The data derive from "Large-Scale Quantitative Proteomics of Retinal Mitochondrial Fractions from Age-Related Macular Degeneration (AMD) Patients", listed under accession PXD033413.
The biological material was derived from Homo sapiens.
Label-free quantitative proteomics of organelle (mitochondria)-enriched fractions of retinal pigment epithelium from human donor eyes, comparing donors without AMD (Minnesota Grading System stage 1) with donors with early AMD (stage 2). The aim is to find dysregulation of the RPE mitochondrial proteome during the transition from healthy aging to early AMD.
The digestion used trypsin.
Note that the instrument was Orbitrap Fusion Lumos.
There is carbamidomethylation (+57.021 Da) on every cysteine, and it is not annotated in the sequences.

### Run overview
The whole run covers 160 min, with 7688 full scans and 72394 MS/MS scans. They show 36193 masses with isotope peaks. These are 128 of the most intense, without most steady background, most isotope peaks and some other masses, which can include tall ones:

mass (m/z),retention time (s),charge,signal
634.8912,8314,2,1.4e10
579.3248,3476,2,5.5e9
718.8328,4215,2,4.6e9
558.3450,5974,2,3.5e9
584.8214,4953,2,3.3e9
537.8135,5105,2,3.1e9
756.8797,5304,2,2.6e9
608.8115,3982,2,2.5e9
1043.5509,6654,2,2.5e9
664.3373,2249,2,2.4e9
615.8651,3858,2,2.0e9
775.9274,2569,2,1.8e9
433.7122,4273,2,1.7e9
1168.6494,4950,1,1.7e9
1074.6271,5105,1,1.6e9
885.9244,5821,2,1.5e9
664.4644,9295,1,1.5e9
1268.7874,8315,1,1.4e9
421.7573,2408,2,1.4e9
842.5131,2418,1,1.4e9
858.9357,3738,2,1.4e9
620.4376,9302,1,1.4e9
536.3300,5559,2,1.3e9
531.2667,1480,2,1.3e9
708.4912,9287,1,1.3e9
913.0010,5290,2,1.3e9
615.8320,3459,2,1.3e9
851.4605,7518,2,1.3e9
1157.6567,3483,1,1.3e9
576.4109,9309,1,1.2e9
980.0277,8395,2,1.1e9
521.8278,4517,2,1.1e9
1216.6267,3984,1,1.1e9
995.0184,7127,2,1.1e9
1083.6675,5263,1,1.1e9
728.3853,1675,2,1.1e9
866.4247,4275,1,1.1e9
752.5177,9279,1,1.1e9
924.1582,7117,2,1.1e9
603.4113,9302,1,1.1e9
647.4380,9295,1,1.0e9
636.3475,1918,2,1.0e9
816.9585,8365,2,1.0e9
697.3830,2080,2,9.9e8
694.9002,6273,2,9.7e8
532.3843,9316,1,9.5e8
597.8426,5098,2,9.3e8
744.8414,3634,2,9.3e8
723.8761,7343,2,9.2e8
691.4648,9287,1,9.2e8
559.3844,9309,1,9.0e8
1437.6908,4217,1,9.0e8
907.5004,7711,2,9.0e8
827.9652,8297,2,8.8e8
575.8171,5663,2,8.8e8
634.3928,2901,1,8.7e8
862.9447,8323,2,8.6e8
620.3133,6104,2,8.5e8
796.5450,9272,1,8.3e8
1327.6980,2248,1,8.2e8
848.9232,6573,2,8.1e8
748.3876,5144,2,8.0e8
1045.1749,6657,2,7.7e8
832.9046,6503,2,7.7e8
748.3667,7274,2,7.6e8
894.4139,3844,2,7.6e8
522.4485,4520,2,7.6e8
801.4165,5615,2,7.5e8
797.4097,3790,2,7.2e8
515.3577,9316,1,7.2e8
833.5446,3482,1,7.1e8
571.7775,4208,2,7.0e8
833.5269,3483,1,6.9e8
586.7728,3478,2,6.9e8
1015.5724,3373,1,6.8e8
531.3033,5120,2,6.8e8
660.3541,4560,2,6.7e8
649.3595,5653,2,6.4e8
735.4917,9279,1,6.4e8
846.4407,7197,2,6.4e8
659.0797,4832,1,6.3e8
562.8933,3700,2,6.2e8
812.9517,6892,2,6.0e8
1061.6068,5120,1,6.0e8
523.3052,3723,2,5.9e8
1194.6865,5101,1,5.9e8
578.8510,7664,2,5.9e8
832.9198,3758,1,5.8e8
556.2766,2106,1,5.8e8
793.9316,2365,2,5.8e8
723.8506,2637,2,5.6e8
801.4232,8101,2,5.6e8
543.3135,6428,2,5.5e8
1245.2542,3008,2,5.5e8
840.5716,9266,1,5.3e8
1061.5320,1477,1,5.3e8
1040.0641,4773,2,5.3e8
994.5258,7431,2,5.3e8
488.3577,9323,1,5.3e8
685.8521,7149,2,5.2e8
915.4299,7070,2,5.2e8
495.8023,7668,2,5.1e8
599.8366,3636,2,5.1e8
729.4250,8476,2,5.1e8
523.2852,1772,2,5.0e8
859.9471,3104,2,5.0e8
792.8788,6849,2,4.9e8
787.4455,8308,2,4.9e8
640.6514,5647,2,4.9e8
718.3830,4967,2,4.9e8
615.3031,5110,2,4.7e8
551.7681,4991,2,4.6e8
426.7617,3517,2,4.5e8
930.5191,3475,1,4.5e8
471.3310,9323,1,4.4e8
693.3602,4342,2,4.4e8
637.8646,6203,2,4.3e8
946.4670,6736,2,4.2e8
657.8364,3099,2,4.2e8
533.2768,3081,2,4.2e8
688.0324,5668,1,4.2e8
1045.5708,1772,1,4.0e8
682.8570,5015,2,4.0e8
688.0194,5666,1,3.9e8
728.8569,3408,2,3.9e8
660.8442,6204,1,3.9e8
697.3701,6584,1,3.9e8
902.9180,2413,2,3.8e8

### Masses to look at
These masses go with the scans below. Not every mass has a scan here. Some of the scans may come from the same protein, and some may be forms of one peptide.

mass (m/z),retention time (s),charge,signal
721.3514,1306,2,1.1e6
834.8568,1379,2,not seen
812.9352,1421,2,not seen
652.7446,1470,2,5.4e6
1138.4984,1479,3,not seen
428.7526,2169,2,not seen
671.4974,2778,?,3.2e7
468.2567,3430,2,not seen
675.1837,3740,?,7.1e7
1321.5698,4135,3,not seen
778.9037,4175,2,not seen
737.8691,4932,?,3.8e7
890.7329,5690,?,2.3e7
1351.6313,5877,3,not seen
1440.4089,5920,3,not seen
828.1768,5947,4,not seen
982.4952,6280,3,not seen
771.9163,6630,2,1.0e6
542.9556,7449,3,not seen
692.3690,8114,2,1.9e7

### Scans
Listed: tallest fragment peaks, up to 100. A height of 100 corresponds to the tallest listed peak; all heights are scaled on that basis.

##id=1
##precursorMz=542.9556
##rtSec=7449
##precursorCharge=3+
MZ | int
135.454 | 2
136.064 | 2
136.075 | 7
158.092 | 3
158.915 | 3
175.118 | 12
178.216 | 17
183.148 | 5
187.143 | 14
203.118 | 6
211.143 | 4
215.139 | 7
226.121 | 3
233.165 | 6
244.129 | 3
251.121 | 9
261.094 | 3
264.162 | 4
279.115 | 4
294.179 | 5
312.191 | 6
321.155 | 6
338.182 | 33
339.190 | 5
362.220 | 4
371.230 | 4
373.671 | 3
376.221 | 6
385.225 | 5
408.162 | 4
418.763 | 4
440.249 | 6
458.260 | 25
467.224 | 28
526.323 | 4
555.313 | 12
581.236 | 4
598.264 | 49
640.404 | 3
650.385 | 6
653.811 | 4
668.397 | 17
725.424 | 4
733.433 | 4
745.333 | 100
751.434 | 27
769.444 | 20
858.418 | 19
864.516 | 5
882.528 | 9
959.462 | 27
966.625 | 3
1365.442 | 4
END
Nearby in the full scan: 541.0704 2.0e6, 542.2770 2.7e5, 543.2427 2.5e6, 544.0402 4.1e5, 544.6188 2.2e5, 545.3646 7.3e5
Putative peptide: DKLTPITIFMEYR
Estimated probability: 99%
Other candidates: none
Annotation: 745.333 (y5) | 598.264 (y4) | 338.182 (y2) | 467.224 (y3) | 751.434 (b7-H2O) | 959.462 (y7) | 458.260 (b4) | 769.444 (b7) | 858.418 (y6) | 668.397 (b6) | 187.143 (internal-LT-CO) | 555.313 (b5) | 175.118 (y1) | 882.528 (b8) | 251.121 (internal-FM-CO) | 215.139 (internal-LT) | 136.075 (immonium Y) | 440.249 (b4-H2O) | 376.221 (b7-H2O^2+) | 321.155 (y2-NH3) | 650.385 (b6-H2O) | 312.191 (internal-LTP) | 864.516 (b8-H2O) | 183.148 (internal-PI-CO) | 294.179 (internal-LTP-H2O) | 385.225 (b7^2+) | 581.236 (y4-NH3) | 211.143 (internal-PI) | 279.115 (internal-FM) | 640.404 (a6) | 244.129 (b2) | 158.092 (y1-NH3) | 226.121 (b2-H2O)

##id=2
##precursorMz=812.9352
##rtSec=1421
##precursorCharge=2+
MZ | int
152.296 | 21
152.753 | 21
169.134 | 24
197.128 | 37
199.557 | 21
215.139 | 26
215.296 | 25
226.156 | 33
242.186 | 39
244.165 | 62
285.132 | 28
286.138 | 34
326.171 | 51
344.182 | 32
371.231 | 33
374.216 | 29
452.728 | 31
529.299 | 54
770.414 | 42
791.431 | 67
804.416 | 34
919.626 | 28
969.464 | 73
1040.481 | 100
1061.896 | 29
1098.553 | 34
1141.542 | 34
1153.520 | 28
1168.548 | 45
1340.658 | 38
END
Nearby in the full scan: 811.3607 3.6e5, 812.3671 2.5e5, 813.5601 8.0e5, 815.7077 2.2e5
Putative peptide: LKEIEQNGPSR[Deamidated]QPK
Estimated probability: 60%
Other candidates: LKEIEQNGPSRQ[Deamidated]PK 5%
The fragments leave the site open.
Annotation for the leading candidate: 244.165 (y2) | 529.299 (y4) | 770.414 (y7) | 242.186 (b2) | 804.416 (parent-NH3^2+) | 1141.542 (y10) | 371.231 (b3) | 226.156 (y2-H2O)

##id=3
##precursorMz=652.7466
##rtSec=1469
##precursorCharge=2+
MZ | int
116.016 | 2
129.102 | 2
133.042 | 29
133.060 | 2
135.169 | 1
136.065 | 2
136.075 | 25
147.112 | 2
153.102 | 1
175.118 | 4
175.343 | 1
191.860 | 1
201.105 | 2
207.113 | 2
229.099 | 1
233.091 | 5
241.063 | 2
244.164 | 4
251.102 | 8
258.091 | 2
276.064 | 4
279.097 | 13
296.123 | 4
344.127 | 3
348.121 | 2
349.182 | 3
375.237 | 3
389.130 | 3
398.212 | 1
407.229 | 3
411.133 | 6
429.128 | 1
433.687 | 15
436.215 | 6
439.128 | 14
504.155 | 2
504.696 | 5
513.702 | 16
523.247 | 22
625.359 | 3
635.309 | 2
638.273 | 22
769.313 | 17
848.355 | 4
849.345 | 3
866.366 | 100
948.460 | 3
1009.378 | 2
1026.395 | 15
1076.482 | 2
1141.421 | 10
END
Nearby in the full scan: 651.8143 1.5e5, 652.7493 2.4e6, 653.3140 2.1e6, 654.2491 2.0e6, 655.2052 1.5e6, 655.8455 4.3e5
Putative peptide: YDCPMDSSSSR
Estimated probability: 99%
Other candidates: none
Annotation: 866.366 (y8) | 133.042 (immonium C(cam)) | 136.075 (immonium Y) | 523.247 (y5) | 638.273 (y6) | 769.313 (y7) | 513.702 (y9^2+) | 433.687 (y8^2+) | 1026.395 (y9) | 439.128 (b3) | 279.097 (b2) | 1141.421 (y10) | 251.102 (a2) | 436.215 (y4) | 411.133 (a3) | 504.696 (y9-H2O^2+) | 848.355 (y8-H2O) | 276.064 (internal-DC) | 175.118 (y1) | 849.345 (y8-NH3) | 344.127 (internal-PMD) | 349.182 (y3) | 389.130 (internal-CPM) | 504.155 (internal-DCPM) | 201.105 (internal-PM-CO) | 1009.378 (y9-NH3) | 258.091 (internal-CP) | 229.099 (internal-PM)

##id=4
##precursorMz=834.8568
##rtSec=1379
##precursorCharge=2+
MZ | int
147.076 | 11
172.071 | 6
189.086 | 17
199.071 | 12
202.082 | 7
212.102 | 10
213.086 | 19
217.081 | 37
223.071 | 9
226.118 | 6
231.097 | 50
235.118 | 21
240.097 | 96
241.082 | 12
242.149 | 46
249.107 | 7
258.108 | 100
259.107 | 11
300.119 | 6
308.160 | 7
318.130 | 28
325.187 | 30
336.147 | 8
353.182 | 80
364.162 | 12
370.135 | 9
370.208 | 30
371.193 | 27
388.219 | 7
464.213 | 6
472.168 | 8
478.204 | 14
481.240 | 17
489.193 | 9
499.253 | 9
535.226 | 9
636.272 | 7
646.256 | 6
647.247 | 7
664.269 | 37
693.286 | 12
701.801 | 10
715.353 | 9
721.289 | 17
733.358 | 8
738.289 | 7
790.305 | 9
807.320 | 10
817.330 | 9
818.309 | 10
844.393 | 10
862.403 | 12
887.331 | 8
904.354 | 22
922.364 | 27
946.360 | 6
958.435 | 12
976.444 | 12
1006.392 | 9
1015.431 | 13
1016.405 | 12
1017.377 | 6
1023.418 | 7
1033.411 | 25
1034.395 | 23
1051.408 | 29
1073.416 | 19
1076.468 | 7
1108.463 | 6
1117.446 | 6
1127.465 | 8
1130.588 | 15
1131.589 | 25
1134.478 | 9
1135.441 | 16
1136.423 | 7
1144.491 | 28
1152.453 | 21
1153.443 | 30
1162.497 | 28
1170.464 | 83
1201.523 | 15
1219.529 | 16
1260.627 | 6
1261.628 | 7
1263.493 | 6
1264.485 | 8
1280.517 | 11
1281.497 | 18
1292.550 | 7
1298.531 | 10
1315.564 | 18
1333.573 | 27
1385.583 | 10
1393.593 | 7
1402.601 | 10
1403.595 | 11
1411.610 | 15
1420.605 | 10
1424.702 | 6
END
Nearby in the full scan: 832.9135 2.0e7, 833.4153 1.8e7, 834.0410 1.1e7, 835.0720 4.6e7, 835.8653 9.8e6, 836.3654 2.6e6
Putative peptide: EQLQPHENGEGNSET
Estimated probability: 99%
Other candidates: none
Annotation: 258.108 (b2) | 240.097 (b2-H2O) | 1170.464 (y11) | 353.182 (b3-H2O) | 231.097 (y2-H2O) | 242.149 (internal-QL) | 664.269 (internal-PHENGE) | 217.081 (internal-SE) | 1153.443 (y11-NH3) | 370.208 (internal-QLQ) | 1144.491 (b10-H2O) | 318.130 (y3-H2O) | 1162.497 (b10) | 1333.573 (b12) | 371.193 (b3) | 235.118 (internal-PH) | 1152.453 (y11-H2O) | 1073.416 (y10) | 1315.564 (b12-H2O) | 1281.497 (y12-NH3) | 481.240 (b4-H2O) | 189.086 (internal-SE-CO) | 1219.529 (b11) | 1201.523 (b11-H2O) | 1411.610 (y13) | 478.204 (internal-PHEN) | 958.435 (b8-H2O) | 241.082 (b2-NH3) | 364.162 (internal-PHE) | 862.403 (b7) | 199.071 (internal-SE-H2O) | 976.444 (b8) | 1403.595 (b13-NH3) | 1280.517 (y12-H2O) | 807.320 (y8) | 701.801 (b13-H2O^2+) | 1298.531 (y12) | 844.393 (b7-H2O) | 1420.605 (b13) | 1402.601 (b13-H2O) | 715.353 (b6-H2O) | 499.253 (b4) | 535.226 (internal-PHENG) | 489.193 (y5-H2O) | 733.358 (b6) | 249.107 (y2) | 202.082 (internal-NS) | 1393.593 (y13-H2O) | 172.071 (internal-NG) | 226.118 (internal-QP)

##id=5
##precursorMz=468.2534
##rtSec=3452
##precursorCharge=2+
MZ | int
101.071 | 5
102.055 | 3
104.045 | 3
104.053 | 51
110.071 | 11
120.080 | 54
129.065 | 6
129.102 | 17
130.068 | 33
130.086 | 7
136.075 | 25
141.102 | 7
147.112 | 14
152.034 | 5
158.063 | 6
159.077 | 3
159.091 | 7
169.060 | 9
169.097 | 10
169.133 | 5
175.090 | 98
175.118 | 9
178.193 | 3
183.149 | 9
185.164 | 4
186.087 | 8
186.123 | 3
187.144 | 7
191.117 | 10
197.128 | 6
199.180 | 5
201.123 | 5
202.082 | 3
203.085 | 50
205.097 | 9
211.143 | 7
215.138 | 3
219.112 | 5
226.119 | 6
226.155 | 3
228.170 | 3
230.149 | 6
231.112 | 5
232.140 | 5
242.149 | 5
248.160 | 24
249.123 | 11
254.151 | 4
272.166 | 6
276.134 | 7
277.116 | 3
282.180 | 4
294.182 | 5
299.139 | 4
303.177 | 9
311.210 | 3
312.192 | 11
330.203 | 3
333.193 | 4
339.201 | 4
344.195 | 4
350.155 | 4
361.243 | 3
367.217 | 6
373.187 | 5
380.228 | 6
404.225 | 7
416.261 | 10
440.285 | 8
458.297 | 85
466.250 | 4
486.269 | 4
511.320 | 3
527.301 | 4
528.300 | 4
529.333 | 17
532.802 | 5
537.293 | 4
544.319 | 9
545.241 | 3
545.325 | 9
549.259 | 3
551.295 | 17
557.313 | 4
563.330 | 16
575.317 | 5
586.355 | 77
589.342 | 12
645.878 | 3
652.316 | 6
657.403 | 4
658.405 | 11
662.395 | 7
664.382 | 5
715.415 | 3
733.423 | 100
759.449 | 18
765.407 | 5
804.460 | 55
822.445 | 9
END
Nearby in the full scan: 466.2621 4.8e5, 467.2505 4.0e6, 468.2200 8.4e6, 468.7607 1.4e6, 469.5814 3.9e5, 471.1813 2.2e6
Putative peptide: MAFGAPLTK
Estimated probability: 99%
Other candidates: none
Annotation: 733.423 (y7) | 175.090 (a2) | 458.297 (y4) | 586.355 (y6) | 804.460 (y8) | 120.080 (immonium F) | 104.053 (immonium M) | 203.085 (b2) | 248.160 (y2) | 529.333 (y5) | 129.102 (y1-H2O) | 147.112 (y1) | 312.192 (internal-PLT) | 191.117 (internal-AF-CO) | 169.097 (internal-AP) | 205.097 (internal-FG) | 183.149 (internal-PL-CO) | 440.285 (y4-H2O) | 187.144 (internal-LT-CO) | 130.086 (y1-NH3) | 211.143 (internal-PL) | 276.134 (internal-AFG) | 141.102 (internal-AP-CO) | 226.119 (internal-GAP) | 367.217 (y7^2+) | 197.128 (internal-LT-H2O) | 230.149 (y2-H2O) | 129.065 (internal-GA) | 294.182 (internal-PLT-H2O) | 373.187 (internal-FGAP) | 219.112 (internal-AF) | 101.071 (internal-GA-CO) | 350.155 (b3) | 282.180 (internal-APL) | 339.201 (internal-GAPL) | 215.138 (internal-LT) | 511.320 (y5-H2O) | 715.415 (y7-H2O) | 361.243 (y3)

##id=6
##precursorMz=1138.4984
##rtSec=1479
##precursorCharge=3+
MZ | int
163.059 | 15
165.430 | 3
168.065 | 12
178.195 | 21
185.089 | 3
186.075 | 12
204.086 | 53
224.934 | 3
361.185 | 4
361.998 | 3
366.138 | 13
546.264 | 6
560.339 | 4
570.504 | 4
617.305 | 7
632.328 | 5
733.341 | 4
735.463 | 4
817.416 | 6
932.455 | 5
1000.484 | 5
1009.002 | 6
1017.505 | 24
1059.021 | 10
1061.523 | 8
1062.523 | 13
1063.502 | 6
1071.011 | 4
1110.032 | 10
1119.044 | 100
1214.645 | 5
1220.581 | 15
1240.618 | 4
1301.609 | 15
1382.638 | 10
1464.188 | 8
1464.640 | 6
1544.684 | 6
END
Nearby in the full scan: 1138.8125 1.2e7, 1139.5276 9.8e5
Putative peptide: ISSLQTTEKN[Glycan:HexNAc2Hex6]DTVAGQGER via the M+1 peak
Estimated probability: 90%
Other candidates: none
Annotation: 1119.044 (Y1^2+) | 204.086 (ox HexNAc) | 1017.505 (Y0^2+) | 1301.609 (b12-NH3) | 1220.581 (Y2^2+) | 366.138 (ox HexHexNAc) | 168.065 (ox HexNAc-2H2O) | 186.075 (ox HexNAc-H2O) | 1382.638 (Y4^2+) | 617.305 (y6) | 546.264 (y5) | 817.416 (y8) | 932.455 (y9) | 361.185 (y3)

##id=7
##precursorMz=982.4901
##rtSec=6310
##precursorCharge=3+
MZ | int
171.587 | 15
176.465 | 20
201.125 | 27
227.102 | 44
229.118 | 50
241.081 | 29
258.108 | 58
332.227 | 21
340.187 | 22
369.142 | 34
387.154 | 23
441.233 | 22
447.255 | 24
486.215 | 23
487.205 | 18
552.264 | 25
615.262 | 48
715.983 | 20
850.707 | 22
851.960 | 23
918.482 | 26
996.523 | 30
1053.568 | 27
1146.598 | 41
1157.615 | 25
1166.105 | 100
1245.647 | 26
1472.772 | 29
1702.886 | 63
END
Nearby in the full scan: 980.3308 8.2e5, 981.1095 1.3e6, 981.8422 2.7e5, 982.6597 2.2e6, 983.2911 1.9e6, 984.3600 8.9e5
Putative peptide: no reliable match

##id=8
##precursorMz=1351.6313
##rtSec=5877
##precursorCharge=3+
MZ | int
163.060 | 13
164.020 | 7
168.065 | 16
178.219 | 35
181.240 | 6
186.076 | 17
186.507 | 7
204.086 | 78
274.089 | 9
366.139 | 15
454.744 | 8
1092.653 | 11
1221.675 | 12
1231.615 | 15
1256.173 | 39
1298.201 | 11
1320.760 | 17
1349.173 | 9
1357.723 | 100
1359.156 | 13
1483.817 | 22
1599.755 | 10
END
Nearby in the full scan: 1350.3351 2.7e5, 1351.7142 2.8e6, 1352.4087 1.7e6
Putative peptide: no peptide assigned

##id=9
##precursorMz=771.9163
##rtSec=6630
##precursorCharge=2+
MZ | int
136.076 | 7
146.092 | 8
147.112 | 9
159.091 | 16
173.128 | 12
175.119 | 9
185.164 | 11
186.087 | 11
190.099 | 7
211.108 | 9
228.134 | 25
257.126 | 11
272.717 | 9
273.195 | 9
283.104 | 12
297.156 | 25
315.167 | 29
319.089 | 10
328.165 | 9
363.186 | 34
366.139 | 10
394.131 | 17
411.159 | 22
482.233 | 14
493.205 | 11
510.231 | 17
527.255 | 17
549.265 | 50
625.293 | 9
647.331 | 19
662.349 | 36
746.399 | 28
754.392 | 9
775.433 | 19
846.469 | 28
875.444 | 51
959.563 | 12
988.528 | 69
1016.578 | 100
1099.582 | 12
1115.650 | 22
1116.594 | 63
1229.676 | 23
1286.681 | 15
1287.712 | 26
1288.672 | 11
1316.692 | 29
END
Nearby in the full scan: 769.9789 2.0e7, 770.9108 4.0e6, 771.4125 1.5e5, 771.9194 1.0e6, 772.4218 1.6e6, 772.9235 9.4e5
Putative peptide: AGQGNVGLALLWSEK
Estimated probability: 99%
Other candidates: none
Annotation: 1016.578 (y9) | 549.265 (y4) | 662.349 (y5) | 363.186 (y3) | 846.469 (y7) | 1229.676 (y11) | 1115.650 (y10) | 411.159 (b5-NH3) | 775.433 (y6) | 510.231 (b6-NH3) | 527.255 (b6) | 159.091 (immonium W) | 186.087 (internal-GQ) | 257.126 (b3) | 147.112 (y1)

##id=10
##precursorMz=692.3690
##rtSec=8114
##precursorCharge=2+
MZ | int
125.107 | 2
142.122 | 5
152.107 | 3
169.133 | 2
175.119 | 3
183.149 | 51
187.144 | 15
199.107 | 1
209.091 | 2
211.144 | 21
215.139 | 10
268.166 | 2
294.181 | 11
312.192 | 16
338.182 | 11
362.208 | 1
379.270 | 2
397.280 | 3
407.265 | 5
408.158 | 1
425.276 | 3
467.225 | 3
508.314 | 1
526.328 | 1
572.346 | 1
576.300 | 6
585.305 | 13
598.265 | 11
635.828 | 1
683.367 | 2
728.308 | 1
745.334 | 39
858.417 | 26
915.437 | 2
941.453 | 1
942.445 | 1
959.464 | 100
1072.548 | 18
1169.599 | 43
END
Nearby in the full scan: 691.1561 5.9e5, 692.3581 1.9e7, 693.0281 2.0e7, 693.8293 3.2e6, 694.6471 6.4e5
Relative to scan 1, this peptide measures about 243.12 Da lighter. Recurring here: that scan's y1, y2, y3, y4, y5, y6 and y7. Moved by the same mass: scan 1's b4 to 215.139 (b2 here), b5 to 312.192 (b3 here), b6 to 425.276 (b4 here), b7 to 526.328 (b5 here).
Putative peptide: LTPITIFMEYR
Estimated probability: 99%
Other candidates: none
Annotation: 959.464 (y7) | 183.149 (internal-PI-CO) | 1169.599 (y9) | 745.334 (y5) | 858.417 (y6) | 211.144 (internal-PI) | 1072.548 (y8) | 312.192 (b3) | 187.144 (a2) | 585.305 (y9^2+) | 338.182 (y2) | 598.265 (y4) | 294.181 (b3-H2O) | 215.139 (b2) | 576.300 (y9-H2O^2+) | 407.265 (b4-H2O) | 175.119 (y1) | 467.225 (y3) | 425.276 (b4) | 397.280 (a4) | 683.367 (parent-H2O^2+) | 508.314 (b5-H2O) | 941.453 (y7-H2O) | 572.346 (internal-PITIF) | 728.308 (y5-NH3) | 408.158 (internal-FME) | 635.828 (y10^2+) | 942.445 (y7-NH3) | 362.208 (internal-TIF) | 199.107 (internal-TP) | 526.328 (b5)

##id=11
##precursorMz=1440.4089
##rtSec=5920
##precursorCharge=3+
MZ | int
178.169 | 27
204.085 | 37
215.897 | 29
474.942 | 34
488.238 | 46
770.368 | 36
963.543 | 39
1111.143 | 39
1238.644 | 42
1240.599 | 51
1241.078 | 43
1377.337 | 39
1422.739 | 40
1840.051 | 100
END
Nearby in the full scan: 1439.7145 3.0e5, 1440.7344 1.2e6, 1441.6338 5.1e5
Putative peptide: no peptide assigned

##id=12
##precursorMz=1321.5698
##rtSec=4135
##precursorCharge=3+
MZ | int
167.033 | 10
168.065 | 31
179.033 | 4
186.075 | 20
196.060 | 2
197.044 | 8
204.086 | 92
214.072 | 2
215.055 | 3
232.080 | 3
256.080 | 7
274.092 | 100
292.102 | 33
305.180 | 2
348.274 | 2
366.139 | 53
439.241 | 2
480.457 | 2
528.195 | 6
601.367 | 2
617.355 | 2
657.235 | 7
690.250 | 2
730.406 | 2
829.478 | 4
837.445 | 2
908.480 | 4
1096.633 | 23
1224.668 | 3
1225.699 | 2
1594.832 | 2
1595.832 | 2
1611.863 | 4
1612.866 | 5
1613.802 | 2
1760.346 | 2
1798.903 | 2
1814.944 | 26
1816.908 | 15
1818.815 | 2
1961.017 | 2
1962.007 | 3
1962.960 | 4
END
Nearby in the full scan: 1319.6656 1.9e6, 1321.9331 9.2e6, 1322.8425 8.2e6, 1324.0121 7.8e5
Putative peptide: AN[Glycan:HexNAc4Hex5Fuc1NeuAc2]TTQPGIVEGGQVLK
Estimated probability: 90%
Other candidates: none
Annotation: 274.092 (ox NeuAc-H2O) | 204.086 (ox HexNAc) | 366.139 (ox HexHexNAc) | 292.102 (ox NeuAc) | 168.065 (ox HexNAc-2H2O) | 1814.944 (Y1) | 1096.633 (y11) | 186.075 (ox HexNAc-H2O) | 657.235 (ox HexHexNAcNeuAc) | 528.195 (ox Hex2HexNAc) | 1612.866 (Y0 isotope) | 829.478 (y8) | 1611.863 (Y0) | 1962.007 (Y1+Fuc isotope) | 730.406 (y7) | 1961.017 (Y1+Fuc) | 601.367 (y6)

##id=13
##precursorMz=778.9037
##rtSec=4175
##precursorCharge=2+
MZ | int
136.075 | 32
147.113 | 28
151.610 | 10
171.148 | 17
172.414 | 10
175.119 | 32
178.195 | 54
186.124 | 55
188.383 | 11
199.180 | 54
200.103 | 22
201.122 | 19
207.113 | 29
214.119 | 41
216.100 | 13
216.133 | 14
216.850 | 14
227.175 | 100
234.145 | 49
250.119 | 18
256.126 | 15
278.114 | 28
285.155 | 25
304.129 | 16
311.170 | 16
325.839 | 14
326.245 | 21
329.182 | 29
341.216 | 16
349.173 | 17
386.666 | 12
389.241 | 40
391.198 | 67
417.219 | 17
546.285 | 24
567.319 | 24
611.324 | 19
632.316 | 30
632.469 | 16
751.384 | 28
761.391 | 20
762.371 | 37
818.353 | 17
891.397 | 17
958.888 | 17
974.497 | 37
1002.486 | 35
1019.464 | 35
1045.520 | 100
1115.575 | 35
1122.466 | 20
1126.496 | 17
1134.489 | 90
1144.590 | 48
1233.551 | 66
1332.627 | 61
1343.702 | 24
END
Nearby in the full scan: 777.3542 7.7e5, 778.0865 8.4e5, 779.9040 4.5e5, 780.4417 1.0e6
Putative peptide: NVAQVAEDTVLQNR
Estimated probability: 99%
Other candidates: none
Annotation: 1045.520 (y9) | 186.124 (a2) | 1144.590 (y10) | 214.119 (b2) | 974.497 (y8) | 175.119 (y1) | 285.155 (b3) | 1343.702 (y12) | 417.219 (y3) | 341.216 (internal-VLQ)

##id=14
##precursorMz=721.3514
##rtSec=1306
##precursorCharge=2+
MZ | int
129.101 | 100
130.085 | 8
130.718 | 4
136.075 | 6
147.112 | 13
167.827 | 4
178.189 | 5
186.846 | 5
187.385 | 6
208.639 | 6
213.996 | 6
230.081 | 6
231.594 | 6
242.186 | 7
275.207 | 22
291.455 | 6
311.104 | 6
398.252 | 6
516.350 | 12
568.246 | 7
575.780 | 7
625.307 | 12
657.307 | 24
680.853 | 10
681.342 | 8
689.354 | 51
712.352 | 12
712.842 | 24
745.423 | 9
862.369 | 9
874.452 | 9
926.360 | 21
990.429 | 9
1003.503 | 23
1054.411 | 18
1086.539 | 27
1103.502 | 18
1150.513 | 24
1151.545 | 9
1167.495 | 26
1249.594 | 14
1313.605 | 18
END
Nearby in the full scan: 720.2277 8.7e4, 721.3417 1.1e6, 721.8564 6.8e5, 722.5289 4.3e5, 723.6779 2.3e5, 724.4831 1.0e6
Putative peptide: KYM[Oxidation]EENDQLKK
Estimated probability: 99%
Other candidates: none
Annotation: 129.101 (y1-H2O) | 689.354 (parent-CH4SO^2+) | 1086.539 (y9-CH4SO) | 1167.495 (b9) | 712.842 (parent-NH3^2+) | 657.307 (y10^2+) | 1003.503 (y8) | 275.207 (y2) | 926.360 (b7) | 1313.605 (y10) | 1054.411 (b8) | 1103.502 (b9-CH4SO) | 147.112 (y1) | 516.350 (y4) | 625.307 (y10-CH4SO^2+) | 712.352 (parent-H2O^2+) | 745.423 (y6) | 874.452 (y7) | 130.085 (y1-NH3) | 242.186 (internal-LK) | 568.246 (b4) | 575.780 (y9^2+) | 311.104 (internal-YM[Oxidation]) | 136.075 (immonium Y)

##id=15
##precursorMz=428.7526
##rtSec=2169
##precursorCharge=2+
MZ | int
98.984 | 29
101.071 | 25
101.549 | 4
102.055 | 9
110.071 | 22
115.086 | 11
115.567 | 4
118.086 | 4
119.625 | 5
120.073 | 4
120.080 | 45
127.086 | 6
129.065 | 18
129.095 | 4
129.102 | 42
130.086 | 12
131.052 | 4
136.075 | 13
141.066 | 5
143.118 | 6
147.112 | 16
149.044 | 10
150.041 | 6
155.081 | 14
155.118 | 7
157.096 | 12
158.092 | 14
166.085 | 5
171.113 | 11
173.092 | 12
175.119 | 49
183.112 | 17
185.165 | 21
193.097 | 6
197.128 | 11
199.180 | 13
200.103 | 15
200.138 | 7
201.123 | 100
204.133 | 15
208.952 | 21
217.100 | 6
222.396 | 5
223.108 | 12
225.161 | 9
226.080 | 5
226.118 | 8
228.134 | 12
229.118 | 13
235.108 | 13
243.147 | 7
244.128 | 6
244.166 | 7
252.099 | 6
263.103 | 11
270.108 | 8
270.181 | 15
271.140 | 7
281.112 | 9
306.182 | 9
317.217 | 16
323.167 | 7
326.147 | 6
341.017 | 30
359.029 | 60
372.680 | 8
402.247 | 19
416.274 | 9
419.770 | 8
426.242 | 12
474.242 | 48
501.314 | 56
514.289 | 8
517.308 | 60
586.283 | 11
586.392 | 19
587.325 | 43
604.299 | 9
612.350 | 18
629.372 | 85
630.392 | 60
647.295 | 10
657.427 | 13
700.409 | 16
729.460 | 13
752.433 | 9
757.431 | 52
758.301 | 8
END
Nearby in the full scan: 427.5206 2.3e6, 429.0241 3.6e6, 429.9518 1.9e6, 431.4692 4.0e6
Putative peptide: VGLLNANR
Estimated probability: 95%
Other candidates: none
Annotation: 757.431 (y7) | 175.119 (y1) | 474.242 (y4) | 587.325 (y5) | 129.102 (a2) | 700.409 (y6) | 270.181 (b3) | 158.092 (y1-NH3) | 157.096 (b2)

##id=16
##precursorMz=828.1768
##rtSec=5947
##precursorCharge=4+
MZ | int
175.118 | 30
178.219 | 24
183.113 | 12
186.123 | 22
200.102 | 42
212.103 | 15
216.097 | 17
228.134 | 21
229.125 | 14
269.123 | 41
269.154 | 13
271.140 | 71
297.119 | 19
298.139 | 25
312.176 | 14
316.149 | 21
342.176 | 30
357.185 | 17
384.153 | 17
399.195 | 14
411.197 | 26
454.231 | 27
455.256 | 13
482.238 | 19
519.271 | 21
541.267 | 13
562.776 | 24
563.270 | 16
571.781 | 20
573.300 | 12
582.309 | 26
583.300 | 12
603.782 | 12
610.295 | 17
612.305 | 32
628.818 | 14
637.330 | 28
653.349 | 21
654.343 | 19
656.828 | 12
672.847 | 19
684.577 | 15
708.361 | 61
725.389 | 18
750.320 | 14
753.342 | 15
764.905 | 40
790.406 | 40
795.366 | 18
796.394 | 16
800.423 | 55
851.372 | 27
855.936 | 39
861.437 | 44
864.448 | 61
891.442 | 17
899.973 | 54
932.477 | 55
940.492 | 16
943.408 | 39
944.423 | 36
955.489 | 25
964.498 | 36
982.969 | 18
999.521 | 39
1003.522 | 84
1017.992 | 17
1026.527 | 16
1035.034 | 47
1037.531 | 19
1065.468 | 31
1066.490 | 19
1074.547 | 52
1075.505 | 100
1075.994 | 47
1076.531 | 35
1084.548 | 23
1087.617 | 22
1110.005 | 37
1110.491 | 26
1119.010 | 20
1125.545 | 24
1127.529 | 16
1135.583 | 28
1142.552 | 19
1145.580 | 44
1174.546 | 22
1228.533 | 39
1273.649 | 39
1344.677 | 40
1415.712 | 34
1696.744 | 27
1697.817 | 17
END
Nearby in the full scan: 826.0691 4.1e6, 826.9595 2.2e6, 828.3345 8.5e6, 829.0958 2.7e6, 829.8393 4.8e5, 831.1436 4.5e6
Putative peptide: AR[Deamidated]GAAAQGQTQTVAAQAQALAAQAAAAAHAAQAHR
Estimated probability: 90%
Other candidates: none
Annotation: 1003.522 (y10) | 271.140 (internal-AAQ) | 708.361 (y15^2+) | 864.448 (y18^2+) | 800.423 (y17^2+) | 932.477 (y9) | 899.973 (y19^2+) | 1074.547 (y11) | 1035.034 (y22^2+) | 1145.580 (y12) | 861.437 (y8) | 200.102 (internal-AQ) | 269.123 (b3-NH3) | 790.406 (y7) | 764.905 (y16^2+) | 1344.677 (y14) | 999.521 (y21^2+) | 1273.649 (y13) | 855.936 (b18^2+) | 1415.712 (y15) | 612.305 (b13-H2O^2+) | 342.176 (internal-AAAQ) | 175.118 (y1) | 637.330 (y13^2+) | 411.197 (b5-NH3) | 582.309 (y5) | 955.489 (y20-NH3^2+) | 1125.545 (b12-NH3) | 562.776 (b12-H2O^2+) | 653.349 (y6) | 571.781 (b12^2+) | 1142.552 (b12) | 672.847 (y14^2+) | 482.238 (b6-NH3) | 795.366 (b9-NH3) | 610.295 (b7-NH3) | 357.185 (b4) | 891.442 (b19^2+) | 1026.527 (y22-NH3^2+) | 563.270 (b12-NH3^2+) | 212.103 (b2-NH3) | 312.176 (y2) | 399.195 (internal-AQAQ) | 628.818 (y13-NH3^2+) | 573.300 (y12^2+) | 656.828 (b14^2+)

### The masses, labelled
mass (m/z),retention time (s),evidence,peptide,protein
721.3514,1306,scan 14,KYM[Oxidation]EENDQLKK,BCAP31
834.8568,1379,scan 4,EQLQPHENGEGNSET,ITGAV
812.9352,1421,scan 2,LKEIEQNGPSR[Deamidated]QPK (uncertain),"TMCC2, if the peptide is right"
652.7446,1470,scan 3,YDCPMDSSSSR,PI4K2A
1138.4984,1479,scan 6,ISSLQTTEKN[Glycan:HexNAc2Hex6]DTVAGQGER via the M+1 peak,ITGAV
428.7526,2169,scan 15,VGLLNANR,PIGW
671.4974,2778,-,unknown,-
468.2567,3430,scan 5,MAFGAPLTK,ACADS
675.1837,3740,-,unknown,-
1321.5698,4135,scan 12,AN[Glycan:HexNAc4Hex5Fuc1NeuAc2]TTQPGIVEGGQVLK,ITGAV
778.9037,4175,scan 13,NVAQVAEDTVLQNR,TLN2
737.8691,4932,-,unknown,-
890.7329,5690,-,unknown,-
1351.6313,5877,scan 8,unknown,-
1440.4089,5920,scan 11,unknown,-
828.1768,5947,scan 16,AR[Deamidated]GAAAQGQTQTVAAQAQALAAQAAAAAHAAQAHR,PI4K2A
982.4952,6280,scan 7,unknown,-
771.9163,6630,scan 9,AGQGNVGLALLWSEK,IBA57
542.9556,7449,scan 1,DKLTPITIFMEYR,ITGAV
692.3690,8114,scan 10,LTPITIFMEYR,ITGAV

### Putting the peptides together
- Scans 1, 4, 6, 10 and 12: 5 peptides of Integrin alpha-V (ITGAV, P06756). These scans cover residues 73-88, 580-592, 865-883 and 1034-1048 of its 1048 residues.
- Scans 3 and 16: 2 peptides of Phosphatidylinositol 4-kinase type 2-alpha (PI4K2A, Q9BTU6). These scans cover residues 65-99 and 318-328 of its 479 residues.